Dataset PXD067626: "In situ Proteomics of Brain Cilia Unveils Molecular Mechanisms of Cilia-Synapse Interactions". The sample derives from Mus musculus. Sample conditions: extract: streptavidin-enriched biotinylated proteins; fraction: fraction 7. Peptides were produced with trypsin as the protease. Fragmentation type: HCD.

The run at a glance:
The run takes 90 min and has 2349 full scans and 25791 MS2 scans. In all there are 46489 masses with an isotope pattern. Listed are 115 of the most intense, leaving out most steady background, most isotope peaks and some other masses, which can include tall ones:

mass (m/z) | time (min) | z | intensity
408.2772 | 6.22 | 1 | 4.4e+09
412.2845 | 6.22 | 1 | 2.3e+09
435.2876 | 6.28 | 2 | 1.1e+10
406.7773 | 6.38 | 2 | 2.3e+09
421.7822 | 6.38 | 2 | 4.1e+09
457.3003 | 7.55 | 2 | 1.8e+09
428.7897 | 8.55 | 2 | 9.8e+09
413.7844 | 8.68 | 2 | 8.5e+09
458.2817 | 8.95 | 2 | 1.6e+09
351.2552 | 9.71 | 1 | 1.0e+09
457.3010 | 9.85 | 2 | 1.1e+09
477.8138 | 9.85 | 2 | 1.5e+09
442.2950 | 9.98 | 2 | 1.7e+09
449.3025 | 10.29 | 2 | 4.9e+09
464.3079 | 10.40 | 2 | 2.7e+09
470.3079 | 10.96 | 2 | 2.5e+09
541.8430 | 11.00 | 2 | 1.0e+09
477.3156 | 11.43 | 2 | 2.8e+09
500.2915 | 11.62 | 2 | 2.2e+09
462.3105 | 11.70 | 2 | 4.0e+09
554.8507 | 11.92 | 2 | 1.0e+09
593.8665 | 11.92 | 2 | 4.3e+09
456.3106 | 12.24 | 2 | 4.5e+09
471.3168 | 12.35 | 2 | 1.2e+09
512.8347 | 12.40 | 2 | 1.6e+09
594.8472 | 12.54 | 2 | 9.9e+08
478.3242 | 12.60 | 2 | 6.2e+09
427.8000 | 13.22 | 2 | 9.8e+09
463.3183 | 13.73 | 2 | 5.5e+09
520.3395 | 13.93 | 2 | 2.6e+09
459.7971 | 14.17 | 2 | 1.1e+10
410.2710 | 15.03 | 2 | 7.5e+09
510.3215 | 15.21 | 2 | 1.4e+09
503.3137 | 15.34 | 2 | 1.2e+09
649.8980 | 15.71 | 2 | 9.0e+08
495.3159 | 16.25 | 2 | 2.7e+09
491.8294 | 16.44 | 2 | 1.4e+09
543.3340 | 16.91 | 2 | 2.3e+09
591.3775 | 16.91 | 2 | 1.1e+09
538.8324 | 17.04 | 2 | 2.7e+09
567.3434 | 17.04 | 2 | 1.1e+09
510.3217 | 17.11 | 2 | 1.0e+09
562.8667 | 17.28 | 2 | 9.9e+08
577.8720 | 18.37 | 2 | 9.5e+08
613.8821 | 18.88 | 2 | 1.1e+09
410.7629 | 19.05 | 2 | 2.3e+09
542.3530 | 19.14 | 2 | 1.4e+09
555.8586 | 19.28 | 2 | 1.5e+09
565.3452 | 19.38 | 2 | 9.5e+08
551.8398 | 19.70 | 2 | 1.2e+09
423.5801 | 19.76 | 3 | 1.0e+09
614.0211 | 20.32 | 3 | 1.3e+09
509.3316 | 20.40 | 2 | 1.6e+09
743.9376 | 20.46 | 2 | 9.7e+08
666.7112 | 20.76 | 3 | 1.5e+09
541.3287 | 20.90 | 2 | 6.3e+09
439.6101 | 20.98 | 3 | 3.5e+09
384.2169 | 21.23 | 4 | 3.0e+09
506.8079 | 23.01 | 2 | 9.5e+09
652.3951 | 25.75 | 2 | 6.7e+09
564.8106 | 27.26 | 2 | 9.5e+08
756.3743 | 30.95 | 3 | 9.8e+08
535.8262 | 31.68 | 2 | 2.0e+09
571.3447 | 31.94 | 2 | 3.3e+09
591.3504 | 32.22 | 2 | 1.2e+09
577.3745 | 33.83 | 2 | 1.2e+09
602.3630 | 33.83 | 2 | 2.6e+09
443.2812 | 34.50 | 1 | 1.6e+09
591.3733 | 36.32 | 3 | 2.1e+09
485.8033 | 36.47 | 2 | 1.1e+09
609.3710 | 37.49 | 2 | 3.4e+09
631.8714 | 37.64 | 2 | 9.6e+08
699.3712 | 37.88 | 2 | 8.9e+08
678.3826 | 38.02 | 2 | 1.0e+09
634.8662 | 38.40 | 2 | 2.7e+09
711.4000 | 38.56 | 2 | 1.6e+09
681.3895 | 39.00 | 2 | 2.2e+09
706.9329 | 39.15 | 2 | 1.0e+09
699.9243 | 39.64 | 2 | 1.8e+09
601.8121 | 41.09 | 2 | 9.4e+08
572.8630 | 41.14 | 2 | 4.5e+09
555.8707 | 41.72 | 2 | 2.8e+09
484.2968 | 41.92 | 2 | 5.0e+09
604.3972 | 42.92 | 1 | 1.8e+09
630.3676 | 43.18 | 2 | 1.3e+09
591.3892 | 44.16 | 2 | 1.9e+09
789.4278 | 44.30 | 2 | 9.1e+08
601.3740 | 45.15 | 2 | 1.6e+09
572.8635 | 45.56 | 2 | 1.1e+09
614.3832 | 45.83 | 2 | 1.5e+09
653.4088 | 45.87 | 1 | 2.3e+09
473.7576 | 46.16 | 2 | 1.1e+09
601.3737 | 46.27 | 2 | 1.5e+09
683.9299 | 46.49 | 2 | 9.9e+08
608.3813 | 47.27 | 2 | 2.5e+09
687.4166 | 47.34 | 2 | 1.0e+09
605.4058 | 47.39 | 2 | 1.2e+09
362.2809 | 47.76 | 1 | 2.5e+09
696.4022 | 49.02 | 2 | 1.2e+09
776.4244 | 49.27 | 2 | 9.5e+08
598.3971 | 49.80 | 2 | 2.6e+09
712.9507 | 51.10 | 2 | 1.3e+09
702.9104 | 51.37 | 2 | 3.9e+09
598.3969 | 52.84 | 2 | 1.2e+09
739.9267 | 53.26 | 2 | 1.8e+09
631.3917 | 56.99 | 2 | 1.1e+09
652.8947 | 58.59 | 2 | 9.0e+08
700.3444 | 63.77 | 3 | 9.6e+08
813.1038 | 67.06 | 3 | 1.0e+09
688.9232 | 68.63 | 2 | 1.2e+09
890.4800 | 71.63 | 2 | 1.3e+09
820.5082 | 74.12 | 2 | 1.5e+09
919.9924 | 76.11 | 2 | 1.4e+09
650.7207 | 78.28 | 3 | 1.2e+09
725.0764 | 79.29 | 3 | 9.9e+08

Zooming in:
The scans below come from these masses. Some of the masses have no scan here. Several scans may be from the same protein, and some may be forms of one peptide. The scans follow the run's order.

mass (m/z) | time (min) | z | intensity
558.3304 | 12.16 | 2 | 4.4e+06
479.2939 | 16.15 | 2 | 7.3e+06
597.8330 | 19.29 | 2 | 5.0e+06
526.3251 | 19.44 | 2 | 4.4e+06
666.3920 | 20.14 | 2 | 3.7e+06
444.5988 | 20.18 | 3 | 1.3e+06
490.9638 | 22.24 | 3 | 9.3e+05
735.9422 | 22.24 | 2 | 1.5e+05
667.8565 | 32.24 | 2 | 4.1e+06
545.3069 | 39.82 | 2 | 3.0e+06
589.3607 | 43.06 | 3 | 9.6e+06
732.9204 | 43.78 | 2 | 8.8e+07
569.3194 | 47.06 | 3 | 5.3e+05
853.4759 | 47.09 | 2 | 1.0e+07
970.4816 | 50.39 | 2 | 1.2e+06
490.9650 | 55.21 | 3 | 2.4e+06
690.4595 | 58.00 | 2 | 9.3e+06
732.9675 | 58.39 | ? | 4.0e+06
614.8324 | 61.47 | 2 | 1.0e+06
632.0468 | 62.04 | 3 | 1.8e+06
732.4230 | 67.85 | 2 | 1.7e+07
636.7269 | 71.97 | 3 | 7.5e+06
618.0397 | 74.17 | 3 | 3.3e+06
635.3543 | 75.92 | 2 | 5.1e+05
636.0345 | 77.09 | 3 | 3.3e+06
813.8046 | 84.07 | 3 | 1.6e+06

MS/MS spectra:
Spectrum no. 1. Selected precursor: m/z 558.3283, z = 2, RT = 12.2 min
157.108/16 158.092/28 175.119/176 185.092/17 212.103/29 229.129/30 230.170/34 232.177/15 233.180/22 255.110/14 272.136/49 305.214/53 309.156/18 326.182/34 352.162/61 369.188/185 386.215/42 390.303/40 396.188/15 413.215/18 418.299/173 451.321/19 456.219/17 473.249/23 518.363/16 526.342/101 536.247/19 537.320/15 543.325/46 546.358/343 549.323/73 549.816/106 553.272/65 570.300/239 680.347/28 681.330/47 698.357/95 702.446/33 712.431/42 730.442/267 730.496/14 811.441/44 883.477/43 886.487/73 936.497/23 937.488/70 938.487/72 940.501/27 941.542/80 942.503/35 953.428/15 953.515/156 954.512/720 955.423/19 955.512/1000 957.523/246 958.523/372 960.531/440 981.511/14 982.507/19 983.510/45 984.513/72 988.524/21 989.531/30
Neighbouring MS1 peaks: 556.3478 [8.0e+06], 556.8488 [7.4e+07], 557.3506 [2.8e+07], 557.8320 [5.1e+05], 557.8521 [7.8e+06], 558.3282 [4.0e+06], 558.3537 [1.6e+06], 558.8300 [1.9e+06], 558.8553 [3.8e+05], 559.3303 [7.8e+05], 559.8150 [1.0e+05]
Possible identities:
#1 (+304.21)-LQPSPNR [0.99]
Annotated peaks: 175.119 is y1 +R, 386.215 is y3 +PN, 473.249 is y4 +S, 570.300 is y5 +P, 698.357 is y6 +Q, 418.299 is b1 +(+304.21)-L, 546.358 is b2 +Q, 730.442 is b4 +PS, 941.542 is b6 +PN, 157.108 is y1-H2O, 158.092 is y1-NH3, 272.136 is y2-NH3, 369.188 is y3-NH3, 456.219 is y4-NH3, 553.272 is y5-NH3, 680.347 is y6-H2O, 681.330 is y6-NH3, 712.431 is b4-H2O, 390.303 is a1, 518.363 is a2, 702.446 is a4, 549.323 is p-H2O++, 549.816 is p-NH3++, 396.188 is int. PSPN, 305.214 is intact tag

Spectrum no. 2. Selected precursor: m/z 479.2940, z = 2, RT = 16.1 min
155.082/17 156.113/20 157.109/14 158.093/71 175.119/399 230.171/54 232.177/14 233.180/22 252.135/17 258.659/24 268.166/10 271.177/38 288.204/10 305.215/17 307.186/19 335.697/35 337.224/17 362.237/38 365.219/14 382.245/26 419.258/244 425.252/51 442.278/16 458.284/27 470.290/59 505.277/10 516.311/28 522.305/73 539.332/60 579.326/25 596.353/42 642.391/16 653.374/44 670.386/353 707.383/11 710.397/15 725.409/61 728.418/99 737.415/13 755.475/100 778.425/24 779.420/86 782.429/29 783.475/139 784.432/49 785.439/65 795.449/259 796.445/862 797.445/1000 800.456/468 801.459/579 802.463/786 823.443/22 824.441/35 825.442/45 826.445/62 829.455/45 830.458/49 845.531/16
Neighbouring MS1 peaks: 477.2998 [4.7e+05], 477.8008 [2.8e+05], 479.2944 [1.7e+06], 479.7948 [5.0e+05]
Possible identities:
#1 (+304.21)-GGPPGLR [0.95]
Annotated peaks: 175.119 is y1 +R, 288.204 is y2 +L, 442.278 is y4 +PG, 539.332 is y5 +P, 596.353 is y6 +G, 362.237 is b1 +(+304.21)-G, 419.258 is b2 +G, 516.311 is b3 +P, 670.386 is b5 +PG, 783.475 is b6 +L, 157.109 is y1-H2O, 158.093 is y1-NH3, 271.177 is y2-NH3, 425.252 is y4-NH3, 522.305 is y5-NH3, 579.326 is y6-NH3, 642.391 is a5, 755.475 is a6, 470.290 is p-H2O++, 252.135 is int. GPP, 268.166 is int. PGL, 365.219 is int. PPGL, 305.215 is intact tag

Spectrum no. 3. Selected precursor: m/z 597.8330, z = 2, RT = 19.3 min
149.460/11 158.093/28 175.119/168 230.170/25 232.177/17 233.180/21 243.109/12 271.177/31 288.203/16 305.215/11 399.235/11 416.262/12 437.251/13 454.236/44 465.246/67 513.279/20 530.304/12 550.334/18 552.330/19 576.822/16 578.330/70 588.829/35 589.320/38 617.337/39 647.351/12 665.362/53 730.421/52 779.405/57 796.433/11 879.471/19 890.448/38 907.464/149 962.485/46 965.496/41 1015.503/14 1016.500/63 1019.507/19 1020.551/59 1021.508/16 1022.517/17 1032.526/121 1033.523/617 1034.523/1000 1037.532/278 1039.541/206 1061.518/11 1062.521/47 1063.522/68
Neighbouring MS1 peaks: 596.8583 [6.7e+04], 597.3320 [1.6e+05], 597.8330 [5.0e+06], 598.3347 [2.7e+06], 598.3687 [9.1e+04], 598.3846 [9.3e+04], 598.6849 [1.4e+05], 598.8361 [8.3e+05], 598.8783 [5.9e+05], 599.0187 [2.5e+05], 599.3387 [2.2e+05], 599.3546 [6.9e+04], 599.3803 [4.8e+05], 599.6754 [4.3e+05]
Possible identities:
#1 (+304.21)-C(+57.02)ISNQIR [0.99]
Annotated peaks: 175.119 is y1 +R, 288.203 is y2 +I, 416.262 is y3 +Q, 530.304 is y4 +N, 617.337 is y5 +S, 730.421 is y6 +I, 465.246 is b1 +(+304.21)-C(+57.02), 578.330 is b2 +I, 665.362 is b3 +S, 779.405 is b4 +N, 907.464 is b5 +Q, 1020.551 is b6 +I, 158.093 is y1-NH3, 271.177 is y2-NH3, 399.235 is y3-NH3, 513.279 is y4-NH3, 647.351 is b3-H2O, 437.251 is a1, 550.334 is a2, 879.471 is a5, 588.829 is p-H2O++, 589.320 is p-NH3++, 305.215 is intact tag

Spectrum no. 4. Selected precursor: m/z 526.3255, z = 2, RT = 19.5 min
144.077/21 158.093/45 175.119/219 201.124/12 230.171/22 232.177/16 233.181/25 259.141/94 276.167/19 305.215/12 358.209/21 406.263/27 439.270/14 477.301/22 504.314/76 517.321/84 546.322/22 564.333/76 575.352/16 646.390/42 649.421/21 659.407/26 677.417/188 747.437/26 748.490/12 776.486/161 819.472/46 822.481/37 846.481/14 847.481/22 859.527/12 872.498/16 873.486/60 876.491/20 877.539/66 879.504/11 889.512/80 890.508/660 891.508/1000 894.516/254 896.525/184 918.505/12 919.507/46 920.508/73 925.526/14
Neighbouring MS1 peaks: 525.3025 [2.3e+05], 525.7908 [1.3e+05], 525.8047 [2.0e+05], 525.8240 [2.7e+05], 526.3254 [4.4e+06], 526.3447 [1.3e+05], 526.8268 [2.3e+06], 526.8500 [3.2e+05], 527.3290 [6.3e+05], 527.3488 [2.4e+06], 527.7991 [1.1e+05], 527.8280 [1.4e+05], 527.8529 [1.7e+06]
Possible identities:
#1 (+304.21)-TASLVTR [0.99]
Annotated peaks: 175.119 is y1 +R, 276.167 is y2 +T, 575.352 is y5 +SLV, 646.390 is y6 +A, 406.263 is b1 +(+304.21)-T, 477.301 is b2 +A, 564.333 is b3 +S, 677.417 is b4 +L, 776.486 is b5 +V, 877.539 is b6 +T, 158.093 is y1-NH3, 259.141 is y2-NH3, 358.209 is y3-NH3, 546.322 is b3-H2O, 659.407 is b4-H2O, 859.527 is b6-H2O, 649.421 is a4, 748.490 is a5, 517.321 is p-H2O++, 305.215 is intact tag

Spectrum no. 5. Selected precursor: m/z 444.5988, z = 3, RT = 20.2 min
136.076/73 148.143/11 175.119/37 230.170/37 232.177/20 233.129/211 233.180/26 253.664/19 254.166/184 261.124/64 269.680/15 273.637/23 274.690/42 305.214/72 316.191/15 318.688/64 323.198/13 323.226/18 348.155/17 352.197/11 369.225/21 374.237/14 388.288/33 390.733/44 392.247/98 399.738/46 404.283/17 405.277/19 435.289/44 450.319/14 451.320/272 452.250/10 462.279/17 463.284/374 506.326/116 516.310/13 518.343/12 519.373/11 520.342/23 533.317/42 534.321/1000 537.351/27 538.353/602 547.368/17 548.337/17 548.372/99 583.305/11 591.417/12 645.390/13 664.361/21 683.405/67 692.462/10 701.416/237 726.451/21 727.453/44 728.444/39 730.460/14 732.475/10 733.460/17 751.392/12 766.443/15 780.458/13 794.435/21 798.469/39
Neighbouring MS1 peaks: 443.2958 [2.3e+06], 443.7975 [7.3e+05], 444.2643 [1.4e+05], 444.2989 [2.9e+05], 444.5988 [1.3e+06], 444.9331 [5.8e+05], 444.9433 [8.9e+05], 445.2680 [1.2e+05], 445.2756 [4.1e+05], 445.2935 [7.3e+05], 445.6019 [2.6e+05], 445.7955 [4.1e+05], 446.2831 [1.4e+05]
Possible identities:
#1 (+304.21)-SAAPYSK(+304.21) [0.99]
Annotated peaks: 451.320 is y1 +K(+304.21), 538.353 is y2 +S, 269.680 is y2++, 701.416 is y3 +Y, 798.469 is y4 +P, 399.738 is y4++, 392.247 is b1 +(+304.21)-S, 463.284 is b2 +A, 534.321 is b3 +A, 794.435 is b5 +PY, 520.342 is y2-H2O, 683.405 is y3-H2O, 780.458 is y4-H2O, 390.733 is y4-H2O++, 516.310 is b3-H2O, 435.289 is a2, 506.326 is a3, 766.443 is a5, 233.129 is int. PY-CO, 261.124 is int. PY, 348.155 is int. PYS, 136.076 is immonium Y, 305.214 is intact tag

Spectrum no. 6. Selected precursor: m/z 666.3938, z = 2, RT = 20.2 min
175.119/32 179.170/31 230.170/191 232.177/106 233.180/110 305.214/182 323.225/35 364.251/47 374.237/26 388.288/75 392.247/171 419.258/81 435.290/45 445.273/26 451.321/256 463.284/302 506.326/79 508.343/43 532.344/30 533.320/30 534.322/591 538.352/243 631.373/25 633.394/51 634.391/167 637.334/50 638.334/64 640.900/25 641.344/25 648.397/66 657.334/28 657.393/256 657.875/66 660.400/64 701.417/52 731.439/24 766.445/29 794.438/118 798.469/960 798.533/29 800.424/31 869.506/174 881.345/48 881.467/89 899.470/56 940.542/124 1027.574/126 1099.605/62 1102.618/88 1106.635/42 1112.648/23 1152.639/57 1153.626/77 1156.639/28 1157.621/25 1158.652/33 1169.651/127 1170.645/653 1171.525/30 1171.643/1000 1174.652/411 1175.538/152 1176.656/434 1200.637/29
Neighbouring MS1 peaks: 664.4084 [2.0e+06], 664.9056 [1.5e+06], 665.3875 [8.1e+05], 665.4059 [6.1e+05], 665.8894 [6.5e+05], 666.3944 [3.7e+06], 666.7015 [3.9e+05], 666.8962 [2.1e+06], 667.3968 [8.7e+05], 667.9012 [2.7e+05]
Same neutral mass as scan 5, at another charge and at about the same time. Shared peaks include that scan's b1, b2, b3, b5, y1, y2, y3 and y4.
Possible identities:
#1 (+304.21)-SAAPYSK(+304.21) [0.99]
Annotated peaks: 451.321 is y1 +K(+304.21), 538.352 is y2 +S, 701.417 is y3 +Y, 798.469 is y4 +P, 869.506 is y5 +A, 940.542 is y6 +A, 392.247 is b1 +(+304.21)-S, 463.284 is b2 +A, 534.322 is b3 +A, 631.373 is b4 +P, 794.438 is b5 +Y, 881.467 is b6 +S, 445.273 is b2-H2O, 364.251 is a1, 435.290 is a2, 506.326 is a3, 766.445 is a5, 657.393 is p-H2O++, 305.214 is intact tag

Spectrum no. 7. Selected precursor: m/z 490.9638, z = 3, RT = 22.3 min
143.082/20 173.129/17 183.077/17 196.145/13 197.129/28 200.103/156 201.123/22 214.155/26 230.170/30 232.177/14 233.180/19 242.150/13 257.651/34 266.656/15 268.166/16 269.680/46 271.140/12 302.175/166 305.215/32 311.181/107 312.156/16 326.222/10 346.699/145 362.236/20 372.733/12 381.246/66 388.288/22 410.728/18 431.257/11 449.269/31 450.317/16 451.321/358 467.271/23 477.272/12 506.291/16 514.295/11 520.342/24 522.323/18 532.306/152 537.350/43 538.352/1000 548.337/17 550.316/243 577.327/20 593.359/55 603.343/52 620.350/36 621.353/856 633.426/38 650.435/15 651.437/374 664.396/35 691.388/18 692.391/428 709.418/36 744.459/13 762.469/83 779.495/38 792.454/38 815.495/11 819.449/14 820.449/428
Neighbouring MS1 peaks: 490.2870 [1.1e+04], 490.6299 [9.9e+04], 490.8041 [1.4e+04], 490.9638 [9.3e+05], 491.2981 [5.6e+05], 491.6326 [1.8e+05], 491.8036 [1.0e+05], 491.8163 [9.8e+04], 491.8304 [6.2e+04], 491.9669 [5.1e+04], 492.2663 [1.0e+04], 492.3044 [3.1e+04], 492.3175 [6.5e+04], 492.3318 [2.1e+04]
Possible identities:
#1 (+304.21)-GSTAAQLSK(+304.21) [0.99]
Annotated peaks: 451.321 is y1 +K(+304.21), 538.352 is y2 +S, 269.680 is y2++, 651.437 is y3 +L, 326.222 is y3++, 779.495 is y4 +Q, 362.236 is b1 +(+304.21)-G, 449.269 is b2 +S, 550.316 is b3 +T, 621.353 is b4 +A, 692.391 is b5 +A, 820.449 is b6 +Q, 520.342 is y2-H2O, 633.426 is y3-H2O, 762.469 is y4-NH3, 381.246 is y4-H2O++, 431.257 is b2-H2O, 532.306 is b3-H2O, 603.343 is b4-H2O, 522.323 is a3, 593.359 is a4, 664.396 is a5, 792.454 is a6, 143.082 is int. AA, 173.129 is int. LS-CO, 200.103 is int. AQ, 201.123 is int. LS, 214.155 is int. QL-CO, 242.150 is int. QL, 271.140 is int. AAQ, 305.215 is intact tag

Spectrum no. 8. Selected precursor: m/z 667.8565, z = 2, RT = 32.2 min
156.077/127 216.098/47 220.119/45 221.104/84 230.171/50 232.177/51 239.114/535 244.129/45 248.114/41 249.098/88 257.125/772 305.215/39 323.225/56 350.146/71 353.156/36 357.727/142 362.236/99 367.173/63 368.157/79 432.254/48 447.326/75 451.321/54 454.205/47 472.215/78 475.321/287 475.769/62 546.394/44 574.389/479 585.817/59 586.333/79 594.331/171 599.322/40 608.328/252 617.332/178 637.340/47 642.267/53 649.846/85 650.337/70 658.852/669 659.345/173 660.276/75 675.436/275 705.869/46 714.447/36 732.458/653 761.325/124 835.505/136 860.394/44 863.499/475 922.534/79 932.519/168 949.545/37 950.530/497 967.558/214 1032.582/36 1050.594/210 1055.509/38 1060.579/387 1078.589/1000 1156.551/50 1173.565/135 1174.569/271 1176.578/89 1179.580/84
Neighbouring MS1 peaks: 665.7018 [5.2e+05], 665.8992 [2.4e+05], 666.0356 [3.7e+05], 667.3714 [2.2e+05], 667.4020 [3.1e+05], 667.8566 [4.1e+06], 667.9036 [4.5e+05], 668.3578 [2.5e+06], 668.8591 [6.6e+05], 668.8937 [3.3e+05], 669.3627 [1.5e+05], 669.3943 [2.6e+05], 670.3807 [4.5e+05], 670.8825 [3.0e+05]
Possible identities:
#1 (+304.21)-GLVTGMSQHT [0.99]
Annotated peaks: 257.125 is y2 +HT, 472.215 is y4 +SQ, 660.276 is y6 +GM, 761.325 is y7 +T, 860.394 is y8 +V, 362.236 is b1 +(+304.21)-G, 475.321 is b2 +L, 574.389 is b3 +V, 675.436 is b4 +T, 732.458 is b5 +G, 863.499 is b6 +M, 950.530 is b7 +S, 1078.589 is b8 +Q, 608.328 is b9++ +H, 239.114 is y2-H2O, 367.173 is y3-H2O, 368.157 is y3-NH3, 454.205 is y4-H2O, 642.267 is y6-H2O, 714.447 is b5-H2O, 932.519 is b7-H2O, 1060.579 is b8-H2O, 599.322 is b9-H2O++, 447.326 is a2, 546.394 is a3, 835.505 is a6, 922.534 is a7, 1050.594 is a8, 658.852 is p-H2O++, 659.345 is p-NH3++, 216.098 is int. SQ, 353.156 is int. SQH, 305.215 is intact tag

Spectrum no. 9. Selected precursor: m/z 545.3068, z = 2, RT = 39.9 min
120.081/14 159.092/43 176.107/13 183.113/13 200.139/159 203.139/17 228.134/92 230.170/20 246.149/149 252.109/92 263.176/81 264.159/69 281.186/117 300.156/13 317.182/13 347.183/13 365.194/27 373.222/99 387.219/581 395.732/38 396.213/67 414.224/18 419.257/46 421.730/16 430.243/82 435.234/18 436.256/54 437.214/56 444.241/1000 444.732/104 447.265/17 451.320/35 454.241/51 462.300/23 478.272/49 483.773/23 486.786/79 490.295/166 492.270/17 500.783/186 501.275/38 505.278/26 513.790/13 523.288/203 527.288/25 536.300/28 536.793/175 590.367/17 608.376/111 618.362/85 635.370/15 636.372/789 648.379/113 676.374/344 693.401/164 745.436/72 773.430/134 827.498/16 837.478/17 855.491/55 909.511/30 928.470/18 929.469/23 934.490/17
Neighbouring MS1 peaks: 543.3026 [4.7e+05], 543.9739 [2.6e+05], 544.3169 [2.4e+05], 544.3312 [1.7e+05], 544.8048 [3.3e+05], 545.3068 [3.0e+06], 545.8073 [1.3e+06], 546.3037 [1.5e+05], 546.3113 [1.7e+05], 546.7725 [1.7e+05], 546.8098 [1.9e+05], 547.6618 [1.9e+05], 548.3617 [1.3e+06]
Possible identities:
#1 (+304.21)-MSLHNLA [0.99]
Annotated peaks: 203.139 is y2 +LA, 317.182 is y3 +N, 454.241 is y4 +H, 436.256 is b1 +(+304.21)-M, 523.288 is b2 +S, 636.372 is b3 +L, 773.430 is b4 +H, 387.219 is b4++, 444.241 is b5++ +N, 500.783 is b6++ +L, 300.156 is y3-NH3, 437.214 is y4-NH3, 505.278 is b2-H2O, 618.362 is b3-H2O, 435.234 is b5-H2O++, 492.270 is b6-NH3++, 608.376 is a3, 745.436 is a4, 536.300 is p-H2O++, 536.793 is p-NH3++, 200.139 is int. NL-CO, 228.134 is int. NL, 252.109 is int. HN, 365.194 is int. LHN

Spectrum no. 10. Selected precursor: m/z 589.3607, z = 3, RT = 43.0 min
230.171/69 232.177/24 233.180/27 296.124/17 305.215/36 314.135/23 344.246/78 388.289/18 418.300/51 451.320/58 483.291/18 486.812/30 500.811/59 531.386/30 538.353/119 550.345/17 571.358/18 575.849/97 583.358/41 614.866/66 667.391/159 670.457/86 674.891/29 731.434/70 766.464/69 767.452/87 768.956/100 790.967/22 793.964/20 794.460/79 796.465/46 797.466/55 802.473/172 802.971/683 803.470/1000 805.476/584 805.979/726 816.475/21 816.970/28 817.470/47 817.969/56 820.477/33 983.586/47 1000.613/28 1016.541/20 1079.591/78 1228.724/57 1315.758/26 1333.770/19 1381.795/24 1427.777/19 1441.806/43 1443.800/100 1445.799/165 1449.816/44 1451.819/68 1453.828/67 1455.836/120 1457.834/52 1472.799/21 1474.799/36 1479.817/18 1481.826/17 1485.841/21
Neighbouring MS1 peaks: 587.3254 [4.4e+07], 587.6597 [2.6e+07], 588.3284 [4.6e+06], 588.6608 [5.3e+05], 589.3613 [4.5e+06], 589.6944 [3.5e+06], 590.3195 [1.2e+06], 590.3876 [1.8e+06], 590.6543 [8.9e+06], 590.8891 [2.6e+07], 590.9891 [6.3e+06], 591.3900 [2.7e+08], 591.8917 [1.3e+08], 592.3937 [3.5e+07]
Possible identities:
#1 (+304.21)-LLRPSEVESK(+304.21) [0.99]
Annotated peaks: 451.320 is y1 +K(+304.21), 538.353 is y2 +S, 667.391 is y3 +E, 766.464 is y4 +V, 1079.591 is y7 +PSE, 674.891 is y9++ +LR, 418.300 is b1 +(+304.21)-L, 531.386 is b2 +L, 344.246 is b3++ +R, 1000.613 is b6 +PSE, 500.811 is b6++, 550.345 is b7++ +V, 1228.724 is b8 +E, 614.866 is b8++, 1315.758 is b9 +S, 670.457 is b3-NH3, 983.586 is b6-NH3, 583.358 is p-H2O+++, 305.215 is intact tag

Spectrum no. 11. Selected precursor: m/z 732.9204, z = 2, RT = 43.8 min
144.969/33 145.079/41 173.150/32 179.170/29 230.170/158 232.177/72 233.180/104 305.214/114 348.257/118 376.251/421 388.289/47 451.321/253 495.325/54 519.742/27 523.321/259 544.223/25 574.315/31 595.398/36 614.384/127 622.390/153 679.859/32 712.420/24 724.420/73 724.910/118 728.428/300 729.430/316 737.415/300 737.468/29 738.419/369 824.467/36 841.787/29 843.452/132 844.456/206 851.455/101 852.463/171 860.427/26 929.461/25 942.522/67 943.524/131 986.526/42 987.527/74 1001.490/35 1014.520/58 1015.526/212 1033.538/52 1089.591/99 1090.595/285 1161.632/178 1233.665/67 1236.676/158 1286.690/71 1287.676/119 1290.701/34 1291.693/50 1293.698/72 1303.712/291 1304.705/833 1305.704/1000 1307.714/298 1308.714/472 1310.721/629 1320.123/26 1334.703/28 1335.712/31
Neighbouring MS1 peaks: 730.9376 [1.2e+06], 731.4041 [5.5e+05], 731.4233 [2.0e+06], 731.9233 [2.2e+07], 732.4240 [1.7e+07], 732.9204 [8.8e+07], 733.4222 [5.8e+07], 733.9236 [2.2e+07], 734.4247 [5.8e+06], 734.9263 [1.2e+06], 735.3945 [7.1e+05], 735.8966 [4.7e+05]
Possible identities:
#1 (+304.21)-AFVDNYK(+304.21) [0.99]
Annotated peaks: 451.321 is y1 +K(+304.21), 614.384 is y2 +Y, 728.428 is y3 +N, 843.452 is y4 +D, 942.522 is y5 +V, 1089.591 is y6 +F, 376.251 is b1 +(+304.21)-A, 523.321 is b2 +F, 622.390 is b3 +V, 737.415 is b4 +D, 851.455 is b5 +N, 1014.520 is b6 +Y, 348.257 is a1, 495.325 is a2, 986.526 is a6, 305.214 is intact tag

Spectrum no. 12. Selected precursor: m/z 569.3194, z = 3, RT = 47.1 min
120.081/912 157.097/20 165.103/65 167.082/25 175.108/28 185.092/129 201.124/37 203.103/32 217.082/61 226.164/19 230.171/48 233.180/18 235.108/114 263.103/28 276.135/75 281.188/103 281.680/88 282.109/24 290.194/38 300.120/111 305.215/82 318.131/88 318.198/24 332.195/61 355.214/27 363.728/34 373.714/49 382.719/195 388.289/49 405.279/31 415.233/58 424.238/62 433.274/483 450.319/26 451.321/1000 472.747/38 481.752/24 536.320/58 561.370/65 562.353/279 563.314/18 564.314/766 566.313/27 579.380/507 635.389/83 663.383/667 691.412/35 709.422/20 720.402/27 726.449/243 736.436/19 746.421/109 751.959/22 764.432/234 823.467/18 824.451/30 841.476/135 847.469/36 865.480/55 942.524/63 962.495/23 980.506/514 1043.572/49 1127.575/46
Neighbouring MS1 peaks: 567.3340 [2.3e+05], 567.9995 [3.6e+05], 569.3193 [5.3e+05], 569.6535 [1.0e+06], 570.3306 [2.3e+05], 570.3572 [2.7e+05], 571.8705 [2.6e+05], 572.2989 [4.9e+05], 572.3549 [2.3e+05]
Possible identities:
#1 (+304.21)-QMVTTDFQK(+304.21) [0.99]
Annotated peaks: 451.321 is y1 +K(+304.21), 226.164 is y1++, 579.380 is y2 +Q, 290.194 is y2++, 726.449 is y3 +F, 363.728 is y3++, 841.476 is y4 +D, 942.524 is y5 +T, 1043.572 is y6 +T, 433.274 is b1 +(+304.21)-Q, 564.314 is b2 +M, 663.383 is b3 +V, 764.432 is b4 +T, 865.480 is b5 +T, 980.506 is b6 +D, 1127.575 is b7 +F, 561.370 is y2-H2O, 562.353 is y2-NH3, 281.680 is y2-NH3++, 709.422 is y3-NH3, 355.214 is y3-NH3++, 823.467 is y4-H2O, 824.451 is y4-NH3, 746.421 is b4-H2O, 847.469 is b5-H2O, 962.495 is b6-H2O, 405.279 is a1, 536.320 is a2, 635.389 is a3, 736.436 is a4, 563.314 is p-H2O+++, 175.108 is int. TT-CO, 185.092 is int. TT-H2O, 201.124 is int. VT, 203.103 is int. TT, 217.082 is int. TD, 235.108 is int. DF-CO, 263.103 is int. DF, 276.135 is int. FQ, 300.120 is int. TTD-H2O, 318.131 is int. TTD, 120.081 is immonium F, 305.215 is intact tag

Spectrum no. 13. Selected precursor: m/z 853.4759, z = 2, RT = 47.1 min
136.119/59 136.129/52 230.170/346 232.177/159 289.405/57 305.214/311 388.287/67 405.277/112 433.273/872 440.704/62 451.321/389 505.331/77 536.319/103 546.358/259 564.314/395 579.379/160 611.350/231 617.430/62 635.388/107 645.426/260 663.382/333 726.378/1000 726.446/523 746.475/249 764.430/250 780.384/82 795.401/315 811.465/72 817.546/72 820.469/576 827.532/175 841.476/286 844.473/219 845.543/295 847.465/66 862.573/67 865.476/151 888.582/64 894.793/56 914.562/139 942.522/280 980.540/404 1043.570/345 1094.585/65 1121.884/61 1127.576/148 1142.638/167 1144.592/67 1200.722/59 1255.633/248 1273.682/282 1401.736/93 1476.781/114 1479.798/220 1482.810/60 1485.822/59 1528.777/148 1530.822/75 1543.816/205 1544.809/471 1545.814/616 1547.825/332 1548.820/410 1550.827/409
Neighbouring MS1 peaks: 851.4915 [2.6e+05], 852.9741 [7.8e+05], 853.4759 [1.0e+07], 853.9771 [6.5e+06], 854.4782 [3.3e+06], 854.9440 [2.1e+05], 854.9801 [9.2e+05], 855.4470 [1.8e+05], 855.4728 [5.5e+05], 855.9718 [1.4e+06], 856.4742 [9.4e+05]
The same neutral mass as scan 12, at another charge and at about the same time. The peaks in common include that scan's b5, b7, y1, y2, y3, y4, y5 and y6.
Possible identities:
#1 (+304.21)-QMVTTDFQK(+304.21) [0.99]
Annotated peaks: 451.321 is y1 +K(+304.21), 579.379 is y2 +Q, 726.446 is y3 +F, 841.476 is y4 +D, 942.522 is y5 +T, 1043.570 is y6 +T, 1142.638 is y7 +V, 1273.682 is y8 +M, 433.273 is b1 +(+304.21)-Q, 564.314 is b2 +M, 663.382 is b3 +V, 764.430 is b4 +T, 865.476 is b5 +T, 1127.576 is b7 +DF, 1255.633 is b8 +Q, 847.465 is b5-H2O, 405.277 is a1, 536.319 is a2, 635.388 is a3, 844.473 is p-H2O++, 305.214 is intact tag

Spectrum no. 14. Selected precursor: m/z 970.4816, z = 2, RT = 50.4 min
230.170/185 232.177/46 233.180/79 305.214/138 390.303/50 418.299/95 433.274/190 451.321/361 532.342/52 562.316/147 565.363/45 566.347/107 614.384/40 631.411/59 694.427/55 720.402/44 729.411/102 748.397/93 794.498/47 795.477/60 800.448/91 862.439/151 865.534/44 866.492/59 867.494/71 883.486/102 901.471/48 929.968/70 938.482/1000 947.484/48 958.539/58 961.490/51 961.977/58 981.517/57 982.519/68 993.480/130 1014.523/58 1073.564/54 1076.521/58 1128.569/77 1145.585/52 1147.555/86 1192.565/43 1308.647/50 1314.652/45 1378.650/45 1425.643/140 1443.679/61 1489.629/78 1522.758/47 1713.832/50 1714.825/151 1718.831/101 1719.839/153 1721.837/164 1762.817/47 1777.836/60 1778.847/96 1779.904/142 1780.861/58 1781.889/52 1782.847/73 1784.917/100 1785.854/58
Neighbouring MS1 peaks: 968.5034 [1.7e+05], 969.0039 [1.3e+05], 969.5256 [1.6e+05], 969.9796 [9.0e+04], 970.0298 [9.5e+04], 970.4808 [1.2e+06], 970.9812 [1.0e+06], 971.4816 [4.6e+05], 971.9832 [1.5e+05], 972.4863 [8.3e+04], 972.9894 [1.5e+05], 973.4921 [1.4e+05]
Possible identities:
#1 (+304.21)-QEWNMM(+15.99)AYDK(+304.21) [0.99]
Annotated peaks: 451.321 is y1 +K(+304.21), 566.347 is y2 +D, 729.411 is y3 +Y, 800.448 is y4 +A, 947.484 is y5 +M(+15.99), 1192.565 is y7 +NM, 1378.650 is y8 +W, 433.274 is b1 +(+304.21)-Q, 562.316 is b2 +E, 748.397 is b3 +W, 862.439 is b4 +N, 993.480 is b5 +M, 883.486 is y5-CH4SO, 1014.523 is y6-CH4SO, 1128.569 is y7-CH4SO, 1314.652 is y8-CH4SO, 1076.521 is b6-CH4SO, 1147.555 is b7-CH4SO, 1425.643 is b9-CH4SO, 720.402 is a3, 938.482 is p-CH4SO++, 961.977 is p-NH3++, 305.214 is intact tag

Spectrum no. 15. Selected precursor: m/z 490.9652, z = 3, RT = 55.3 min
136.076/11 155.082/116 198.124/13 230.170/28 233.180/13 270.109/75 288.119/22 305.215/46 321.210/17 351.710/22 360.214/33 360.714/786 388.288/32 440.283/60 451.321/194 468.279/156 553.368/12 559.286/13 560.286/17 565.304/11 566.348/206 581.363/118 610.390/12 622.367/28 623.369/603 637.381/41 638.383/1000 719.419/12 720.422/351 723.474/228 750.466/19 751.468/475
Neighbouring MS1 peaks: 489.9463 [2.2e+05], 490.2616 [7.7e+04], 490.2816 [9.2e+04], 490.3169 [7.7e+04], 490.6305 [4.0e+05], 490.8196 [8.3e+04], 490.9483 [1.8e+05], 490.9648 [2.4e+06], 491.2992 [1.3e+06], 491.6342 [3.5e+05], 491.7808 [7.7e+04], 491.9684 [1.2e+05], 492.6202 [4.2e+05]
Possible identities:
#1 (+304.21)-YLGIPGDK(+304.21) [0.99]
Annotated peaks: 451.321 is y1 +K(+304.21), 566.348 is y2 +D, 623.369 is y3 +G, 720.422 is y4 +P, 360.714 is y4++, 468.279 is b1 +(+304.21)-Y, 581.363 is b2 +L, 638.383 is b3 +G, 751.468 is b4 +I, 351.710 is y4-H2O++, 440.283 is a1, 553.368 is a2, 610.390 is a3, 723.474 is a4, 155.082 is int. PG, 270.109 is int. PGD, 136.076 is immonium Y, 305.215 is intact tag

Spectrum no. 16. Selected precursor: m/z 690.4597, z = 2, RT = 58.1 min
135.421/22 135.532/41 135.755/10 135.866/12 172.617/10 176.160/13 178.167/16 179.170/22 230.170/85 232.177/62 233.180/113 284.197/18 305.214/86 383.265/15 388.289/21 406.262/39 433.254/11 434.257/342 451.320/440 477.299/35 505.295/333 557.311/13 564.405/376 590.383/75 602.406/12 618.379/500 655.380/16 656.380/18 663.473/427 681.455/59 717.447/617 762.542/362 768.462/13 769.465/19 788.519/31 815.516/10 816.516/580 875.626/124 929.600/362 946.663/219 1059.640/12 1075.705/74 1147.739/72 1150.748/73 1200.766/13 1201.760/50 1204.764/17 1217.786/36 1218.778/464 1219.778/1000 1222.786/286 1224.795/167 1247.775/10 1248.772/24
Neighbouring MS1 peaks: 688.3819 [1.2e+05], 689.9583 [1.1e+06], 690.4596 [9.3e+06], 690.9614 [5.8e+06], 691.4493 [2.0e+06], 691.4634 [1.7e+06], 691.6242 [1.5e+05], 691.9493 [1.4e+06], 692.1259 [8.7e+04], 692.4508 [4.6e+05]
Possible identities:
#1 (+304.21)-EAIVVIK(+304.21) [0.99]
Annotated peaks: 451.320 is y1 +K(+304.21), 564.405 is y2 +I, 663.473 is y3 +V, 762.542 is y4 +V, 875.626 is y5 +I, 946.663 is y6 +A, 434.257 is b1 +(+304.21)-E, 505.295 is b2 +A, 618.379 is b3 +I, 717.447 is b4 +V, 816.516 is b5 +V, 929.600 is b6 +I, 406.262 is a1, 477.299 is a2, 590.383 is a3, 788.519 is a5, 681.455 is p-H2O++, 284.197 is int. AIV, 383.265 is int. AIVV, 305.214 is intact tag

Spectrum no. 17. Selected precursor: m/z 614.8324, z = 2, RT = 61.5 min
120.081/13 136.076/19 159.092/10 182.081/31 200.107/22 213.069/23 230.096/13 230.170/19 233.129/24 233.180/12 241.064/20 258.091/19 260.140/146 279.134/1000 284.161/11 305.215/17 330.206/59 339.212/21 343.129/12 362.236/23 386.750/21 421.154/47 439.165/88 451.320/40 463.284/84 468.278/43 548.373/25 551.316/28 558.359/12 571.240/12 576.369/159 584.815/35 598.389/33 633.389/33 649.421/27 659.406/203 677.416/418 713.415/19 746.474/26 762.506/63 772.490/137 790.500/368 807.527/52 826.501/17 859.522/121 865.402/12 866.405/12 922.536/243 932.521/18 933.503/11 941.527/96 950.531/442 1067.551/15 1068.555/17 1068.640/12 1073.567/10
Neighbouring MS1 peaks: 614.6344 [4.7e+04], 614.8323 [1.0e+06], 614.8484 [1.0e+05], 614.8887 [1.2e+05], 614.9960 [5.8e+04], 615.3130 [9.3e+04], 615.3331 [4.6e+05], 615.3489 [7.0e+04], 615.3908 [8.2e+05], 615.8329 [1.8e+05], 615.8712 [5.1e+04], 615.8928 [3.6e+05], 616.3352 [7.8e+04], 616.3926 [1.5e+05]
Possible identities:
#1 (+304.21)-GTLTLC(+57.02)PY [0.99]
Annotated peaks: 182.081 is y1 +Y, 279.134 is y2 +P, 439.165 is y3 +C(+57.02), 362.236 is b1 +(+304.21)-G, 463.284 is b2 +T, 576.369 is b3 +L, 677.416 is b4 +T, 790.500 is b5 +L, 950.531 is b6 +C(+57.02), 421.154 is y3-H2O, 558.359 is b3-H2O, 659.406 is b4-H2O, 772.490 is b5-H2O, 932.521 is b6-H2O, 548.373 is a3, 649.421 is a4, 762.506 is a5, 922.536 is a6, 230.096 is int. C(+57.02)P-CO, 258.091 is int. C(+57.02)P, 136.076 is immonium Y, 305.215 is intact tag

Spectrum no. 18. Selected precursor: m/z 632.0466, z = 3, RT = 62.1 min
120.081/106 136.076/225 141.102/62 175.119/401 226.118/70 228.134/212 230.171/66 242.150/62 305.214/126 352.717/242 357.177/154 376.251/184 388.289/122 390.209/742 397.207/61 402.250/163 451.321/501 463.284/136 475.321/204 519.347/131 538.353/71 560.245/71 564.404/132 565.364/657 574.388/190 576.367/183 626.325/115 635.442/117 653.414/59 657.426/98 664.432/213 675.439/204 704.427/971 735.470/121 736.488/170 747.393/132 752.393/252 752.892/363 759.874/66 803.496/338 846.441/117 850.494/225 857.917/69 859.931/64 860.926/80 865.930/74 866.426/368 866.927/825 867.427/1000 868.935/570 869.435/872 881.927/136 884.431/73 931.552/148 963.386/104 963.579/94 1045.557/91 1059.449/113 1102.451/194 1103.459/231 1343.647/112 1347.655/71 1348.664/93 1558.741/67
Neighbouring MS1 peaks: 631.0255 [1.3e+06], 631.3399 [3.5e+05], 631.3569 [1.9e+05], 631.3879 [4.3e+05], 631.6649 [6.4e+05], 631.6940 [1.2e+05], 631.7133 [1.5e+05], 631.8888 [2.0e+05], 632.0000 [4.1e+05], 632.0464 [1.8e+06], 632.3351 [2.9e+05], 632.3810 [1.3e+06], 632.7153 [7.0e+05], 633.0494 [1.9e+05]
Possible identities:
#1 (+304.21)-ASLQVQLDAVNK(+304.21) [0.99]
Annotated peaks: 451.321 is y1 +K(+304.21), 565.364 is y2 +N, 664.432 is y3 +V, 735.470 is y4 +A, 850.494 is y5 +D, 963.579 is y6 +L, 376.251 is b1 +(+304.21)-A, 463.284 is b2 +S, 576.367 is b3 +L, 704.427 is b4 +Q, 803.496 is b5 +V, 931.552 is b6 +Q, 357.177 is int. QLD, 305.214 is intact tag

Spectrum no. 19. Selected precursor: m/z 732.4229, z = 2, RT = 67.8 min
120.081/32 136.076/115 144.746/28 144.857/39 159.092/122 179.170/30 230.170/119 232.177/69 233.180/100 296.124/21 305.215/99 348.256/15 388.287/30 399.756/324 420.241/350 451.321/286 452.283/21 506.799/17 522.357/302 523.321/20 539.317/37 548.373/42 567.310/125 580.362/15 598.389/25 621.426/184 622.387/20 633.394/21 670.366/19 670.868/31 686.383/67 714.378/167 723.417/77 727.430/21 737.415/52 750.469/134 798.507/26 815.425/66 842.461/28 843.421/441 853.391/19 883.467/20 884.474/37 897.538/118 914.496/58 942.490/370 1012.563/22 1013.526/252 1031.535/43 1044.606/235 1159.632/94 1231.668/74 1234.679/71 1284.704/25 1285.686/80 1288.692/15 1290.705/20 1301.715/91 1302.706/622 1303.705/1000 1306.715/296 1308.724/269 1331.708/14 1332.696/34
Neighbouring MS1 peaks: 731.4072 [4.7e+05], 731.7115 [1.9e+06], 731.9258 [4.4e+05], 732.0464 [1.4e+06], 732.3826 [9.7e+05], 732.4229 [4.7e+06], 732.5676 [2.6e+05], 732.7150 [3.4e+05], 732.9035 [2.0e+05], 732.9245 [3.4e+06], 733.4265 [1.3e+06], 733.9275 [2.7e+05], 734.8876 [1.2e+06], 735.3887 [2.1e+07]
Possible identities:
#1 (+304.21)-DFFEVAK(+304.21) [0.99]
Annotated peaks: 451.321 is y1 +K(+304.21), 522.357 is y2 +A, 621.426 is y3 +V, 750.469 is y4 +E, 897.538 is y5 +F, 1044.606 is y6 +F, 420.241 is b1 +(+304.21)-D, 567.310 is b2 +F, 714.378 is b3 +F, 843.421 is b4 +E, 942.490 is b5 +V, 1013.526 is b6 +A, 539.317 is a2, 686.383 is a3, 815.425 is a4, 914.496 is a5, 723.417 is p-H2O++, 120.081 is immonium F, 305.215 is intact tag

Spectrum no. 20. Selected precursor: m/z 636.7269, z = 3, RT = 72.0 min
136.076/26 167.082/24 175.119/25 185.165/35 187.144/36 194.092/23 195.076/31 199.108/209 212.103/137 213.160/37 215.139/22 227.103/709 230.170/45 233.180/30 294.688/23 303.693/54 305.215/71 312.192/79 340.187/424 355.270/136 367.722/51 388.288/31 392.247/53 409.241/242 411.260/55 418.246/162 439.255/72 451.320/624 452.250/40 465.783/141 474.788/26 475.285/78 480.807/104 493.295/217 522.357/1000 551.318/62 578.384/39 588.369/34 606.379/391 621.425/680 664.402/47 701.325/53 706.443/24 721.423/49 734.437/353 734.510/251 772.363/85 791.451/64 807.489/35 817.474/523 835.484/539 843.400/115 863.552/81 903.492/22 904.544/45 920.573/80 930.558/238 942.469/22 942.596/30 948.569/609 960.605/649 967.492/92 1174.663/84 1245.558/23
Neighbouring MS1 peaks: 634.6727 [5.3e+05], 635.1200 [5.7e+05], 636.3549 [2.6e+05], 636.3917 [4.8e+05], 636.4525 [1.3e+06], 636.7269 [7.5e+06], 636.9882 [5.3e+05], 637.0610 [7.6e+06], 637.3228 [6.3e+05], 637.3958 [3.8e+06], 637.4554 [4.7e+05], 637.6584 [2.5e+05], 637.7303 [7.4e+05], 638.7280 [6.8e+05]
Possible identities:
#1 (+304.21)-STLQTLPEIVAK(+304.21) [0.99]
Annotated peaks: 451.320 is y1 +K(+304.21), 522.357 is y2 +A, 621.425 is y3 +V, 734.510 is y4 +I, 863.552 is y5 +E, 960.605 is y6 +P, 480.807 is y6++, 392.247 is b1 +(+304.21)-S, 493.295 is b2 +T, 606.379 is b3 +L, 734.437 is b4 +Q, 835.484 is b5 +T, 948.569 is b6 +L, 1174.663 is b8 +PE, 942.596 is y6-H2O, 475.285 is b2-H2O, 588.369 is b3-H2O, 817.474 is b5-H2O, 930.558 is b6-H2O, 578.384 is a3, 706.443 is a4, 807.489 is a5, 920.573 is a6, 185.165 is int. IV-CO, 187.144 is int. TL-CO, 199.108 is int. PE-CO, 213.160 is int. IV, 215.139 is int. TL, 227.103 is int. PE, 312.192 is int. TLP, 340.187 is int. LPE, 439.255 is int. PEIV, 305.215 is intact tag

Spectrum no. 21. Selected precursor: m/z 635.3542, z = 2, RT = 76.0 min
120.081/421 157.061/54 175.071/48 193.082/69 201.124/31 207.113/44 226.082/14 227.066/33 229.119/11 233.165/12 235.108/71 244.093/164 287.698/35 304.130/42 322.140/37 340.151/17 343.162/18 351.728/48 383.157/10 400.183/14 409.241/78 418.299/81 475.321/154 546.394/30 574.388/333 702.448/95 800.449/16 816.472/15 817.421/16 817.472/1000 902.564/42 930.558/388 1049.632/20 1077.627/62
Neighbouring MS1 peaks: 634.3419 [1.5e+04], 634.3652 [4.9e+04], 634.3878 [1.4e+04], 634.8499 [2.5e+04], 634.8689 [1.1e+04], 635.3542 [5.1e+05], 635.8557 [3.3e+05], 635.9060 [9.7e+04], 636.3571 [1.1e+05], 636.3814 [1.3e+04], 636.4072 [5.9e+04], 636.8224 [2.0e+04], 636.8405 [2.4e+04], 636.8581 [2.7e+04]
Possible identities:
#1 (+304.21)-LGVQDLFSS [0.99]
Annotated peaks: 193.082 is y2 +SS, 340.151 is y3 +F, 418.299 is b1 +(+304.21)-L, 475.321 is b2 +G, 574.388 is b3 +V, 702.448 is b4 +Q, 817.472 is b5 +D, 930.558 is b6 +L, 1077.627 is b7 +F, 175.071 is y2-H2O, 322.140 is y3-H2O, 800.449 is b5-NH3, 546.394 is a3, 902.564 is a6, 1049.632 is a7, 201.124 is int. DL-CO, 207.113 is int. FS-CO, 229.119 is int. DL, 235.108 is int. FS, 244.093 is int. QD, 343.162 is int. VQD, 400.183 is int. GVQD, 120.081 is immonium F

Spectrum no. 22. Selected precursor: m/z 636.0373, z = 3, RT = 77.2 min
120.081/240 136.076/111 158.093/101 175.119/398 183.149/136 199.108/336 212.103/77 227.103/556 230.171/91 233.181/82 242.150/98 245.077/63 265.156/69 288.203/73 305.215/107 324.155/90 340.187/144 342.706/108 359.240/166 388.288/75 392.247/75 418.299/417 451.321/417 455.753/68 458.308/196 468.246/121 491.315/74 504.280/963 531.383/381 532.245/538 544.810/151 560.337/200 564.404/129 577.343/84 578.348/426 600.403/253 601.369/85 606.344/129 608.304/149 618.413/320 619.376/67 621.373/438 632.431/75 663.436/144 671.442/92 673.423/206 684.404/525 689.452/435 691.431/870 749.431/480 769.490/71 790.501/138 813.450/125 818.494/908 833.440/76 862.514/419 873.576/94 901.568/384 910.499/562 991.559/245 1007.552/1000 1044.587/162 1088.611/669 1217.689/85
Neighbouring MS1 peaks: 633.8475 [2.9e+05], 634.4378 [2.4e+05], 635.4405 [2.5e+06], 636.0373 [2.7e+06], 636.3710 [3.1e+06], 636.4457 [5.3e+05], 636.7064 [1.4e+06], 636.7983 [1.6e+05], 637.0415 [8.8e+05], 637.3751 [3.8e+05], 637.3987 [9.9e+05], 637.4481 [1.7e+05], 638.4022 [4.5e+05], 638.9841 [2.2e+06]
Possible identities:
#1 (+304.21)-LLSAEPELQYVALR [0.99]
Annotated peaks: 175.119 is y1 +R, 288.203 is y2 +L, 359.240 is y3 +A, 458.308 is y4 +V, 621.373 is y5 +Y, 749.431 is y6 +Q, 862.514 is y7 +L, 991.559 is y8 +E, 1088.611 is y9 +P, 544.810 is y9++, 418.299 is b1 +(+304.21)-L, 531.383 is b2 +L, 618.413 is b3 +S, 689.452 is b4 +A, 818.494 is b5 +E, 1044.587 is b7 +PE, 158.093 is y1-NH3, 600.403 is b3-H2O, 671.442 is b4-H2O, 790.501 is a5, 340.187 is int. PEL, 468.246 is int. PELQ, 504.280 is int. LQYV, 136.076 is immonium Y, 305.215 is intact tag

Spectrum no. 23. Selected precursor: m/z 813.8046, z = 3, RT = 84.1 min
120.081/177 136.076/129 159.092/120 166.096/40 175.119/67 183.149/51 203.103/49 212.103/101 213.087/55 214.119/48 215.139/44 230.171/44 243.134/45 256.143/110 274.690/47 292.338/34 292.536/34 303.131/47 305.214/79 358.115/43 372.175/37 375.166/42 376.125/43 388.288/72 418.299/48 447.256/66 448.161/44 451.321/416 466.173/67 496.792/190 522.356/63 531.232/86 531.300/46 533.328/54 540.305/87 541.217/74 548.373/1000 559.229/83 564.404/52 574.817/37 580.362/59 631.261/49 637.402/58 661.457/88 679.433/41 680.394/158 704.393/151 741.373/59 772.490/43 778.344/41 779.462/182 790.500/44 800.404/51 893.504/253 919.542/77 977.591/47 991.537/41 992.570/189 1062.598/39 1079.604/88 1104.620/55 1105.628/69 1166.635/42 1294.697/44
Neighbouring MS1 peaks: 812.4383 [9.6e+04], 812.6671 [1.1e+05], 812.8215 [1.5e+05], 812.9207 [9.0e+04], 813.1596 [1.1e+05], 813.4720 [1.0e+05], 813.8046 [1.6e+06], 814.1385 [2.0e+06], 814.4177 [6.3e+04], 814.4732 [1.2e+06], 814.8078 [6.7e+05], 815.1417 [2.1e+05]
Possible identities:
#1 (+304.21)-IDFVNVSSQLLEELPK(+304.21) [0.99]
Annotated peaks: 451.321 is y1 +K(+304.21), 548.373 is y2 +P, 274.690 is y2++, 661.457 is y3 +L, 790.500 is y4 +E, 919.542 is y5 +E, 418.299 is b1 +(+304.21)-I, 533.328 is b2 +D, 680.394 is b3 +F, 779.462 is b4 +V, 893.504 is b5 +N, 992.570 is b6 +V, 1079.604 is b7 +S, 1166.635 is b8 +S, 1294.697 is b9 +Q, 772.490 is y4-H2O, 214.119 is int. VN, 215.139 is int. LE-CO, 243.134 is int. LE, 303.131 is int. SSQ, 372.175 is int. LEE, 120.081 is immonium F, 305.214 is intact tag

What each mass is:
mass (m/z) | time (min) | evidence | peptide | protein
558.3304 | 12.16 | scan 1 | (+304.21)-LQPSPNR | Asap2 (or a close relative)
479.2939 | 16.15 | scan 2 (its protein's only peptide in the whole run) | (+304.21)-GGPPGLR | Igsf8 (rests on one peptide)
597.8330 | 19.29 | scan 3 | (+304.21)-C(+57.02)ISNQIR | Exoc1
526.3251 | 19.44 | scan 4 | (+304.21)-TASLVTR | Taok1
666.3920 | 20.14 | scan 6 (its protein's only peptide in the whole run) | (+304.21)-SAAPYSK(+304.21) | Plxnb1 (rests on one peptide)
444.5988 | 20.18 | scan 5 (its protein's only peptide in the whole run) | (+304.21)-SAAPYSK(+304.21) | Plxnb1 (rests on one peptide)
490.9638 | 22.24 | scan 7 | (+304.21)-GSTAAQLSK(+304.21) | Serpinb1a (or a close relative)
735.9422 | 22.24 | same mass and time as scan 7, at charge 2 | (+304.21)-GSTAAQLSK(+304.21) | Serpinb1a (or a close relative)
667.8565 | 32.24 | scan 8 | (+304.21)-GLVTGMSQHT | Exoc6
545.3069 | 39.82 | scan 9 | (+304.21)-MSLHNLA | Abr (or a close relative)
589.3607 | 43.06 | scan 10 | (+304.21)-LLRPSEVESK(+304.21) | Abr
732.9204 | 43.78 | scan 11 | (+304.21)-AFVDNYK(+304.21) | Abr
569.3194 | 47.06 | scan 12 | (+304.21)-QMVTTDFQK(+304.21) | Psmb3
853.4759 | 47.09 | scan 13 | (+304.21)-QMVTTDFQK(+304.21) | Psmb3
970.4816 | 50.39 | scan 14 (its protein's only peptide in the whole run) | (+304.21)-QEWNMM(+15.99)AYDK(+304.21) | Wasf3 (rests on one peptide)
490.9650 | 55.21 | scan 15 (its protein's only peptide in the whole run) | (+304.21)-YLGIPGDK(+304.21) | Txnrd1 (rests on one peptide)
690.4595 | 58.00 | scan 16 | (+304.21)-EAIVVIK(+304.21) | Ap1b1
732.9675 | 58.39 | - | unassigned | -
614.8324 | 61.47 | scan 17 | (+304.21)-GTLTLC(+57.02)PY | Psmd2
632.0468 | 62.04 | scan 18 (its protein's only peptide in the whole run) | (+304.21)-ASLQVQLDAVNK(+304.21) | Trim2 (rests on one peptide)
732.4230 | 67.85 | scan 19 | (+304.21)-DFFEVAK(+304.21) | Exoc1
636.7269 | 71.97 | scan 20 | (+304.21)-STLQTLPEIVAK(+304.21) | Letm1
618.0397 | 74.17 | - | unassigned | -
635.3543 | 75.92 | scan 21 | (+304.21)-LGVQDLFSS | Serpinb1a (or a close relative)
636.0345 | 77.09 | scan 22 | (+304.21)-LLSAEPELQYVALR | Ap1b1
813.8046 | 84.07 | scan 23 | (+304.21)-IDFVNVSSQLLEELPK(+304.21) | a variant or close relative of Exoc1

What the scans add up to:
- Scans 3, 19 and 23: 3 peptides of Exocyst complex component 1 (Exoc1, Q8R3S6) or of its close relatives.
- Scans 7 and 21: 2 peptides of Leukocyte elastase inhibitor A (Serpinb1a, Q9D154). These scans cover residues 48-56 and 291-299 of its 379 residues. Each could also come from a close relative.
- Scans 9, 10 and 11: 3 peptides of Active breakpoint cluster region-related protein (Abr, Q5SSL4). These scans cover residues 186-192, 791-797 and 804-813 of its 859 residues. 1 of the peptides could also come from a close relative.
- Scans 16 and 22: 2 peptides of AP-1 complex subunit beta-1 (Ap1b1, O35643). These scans cover residues 291-304 and 409-415 of its 943 residues.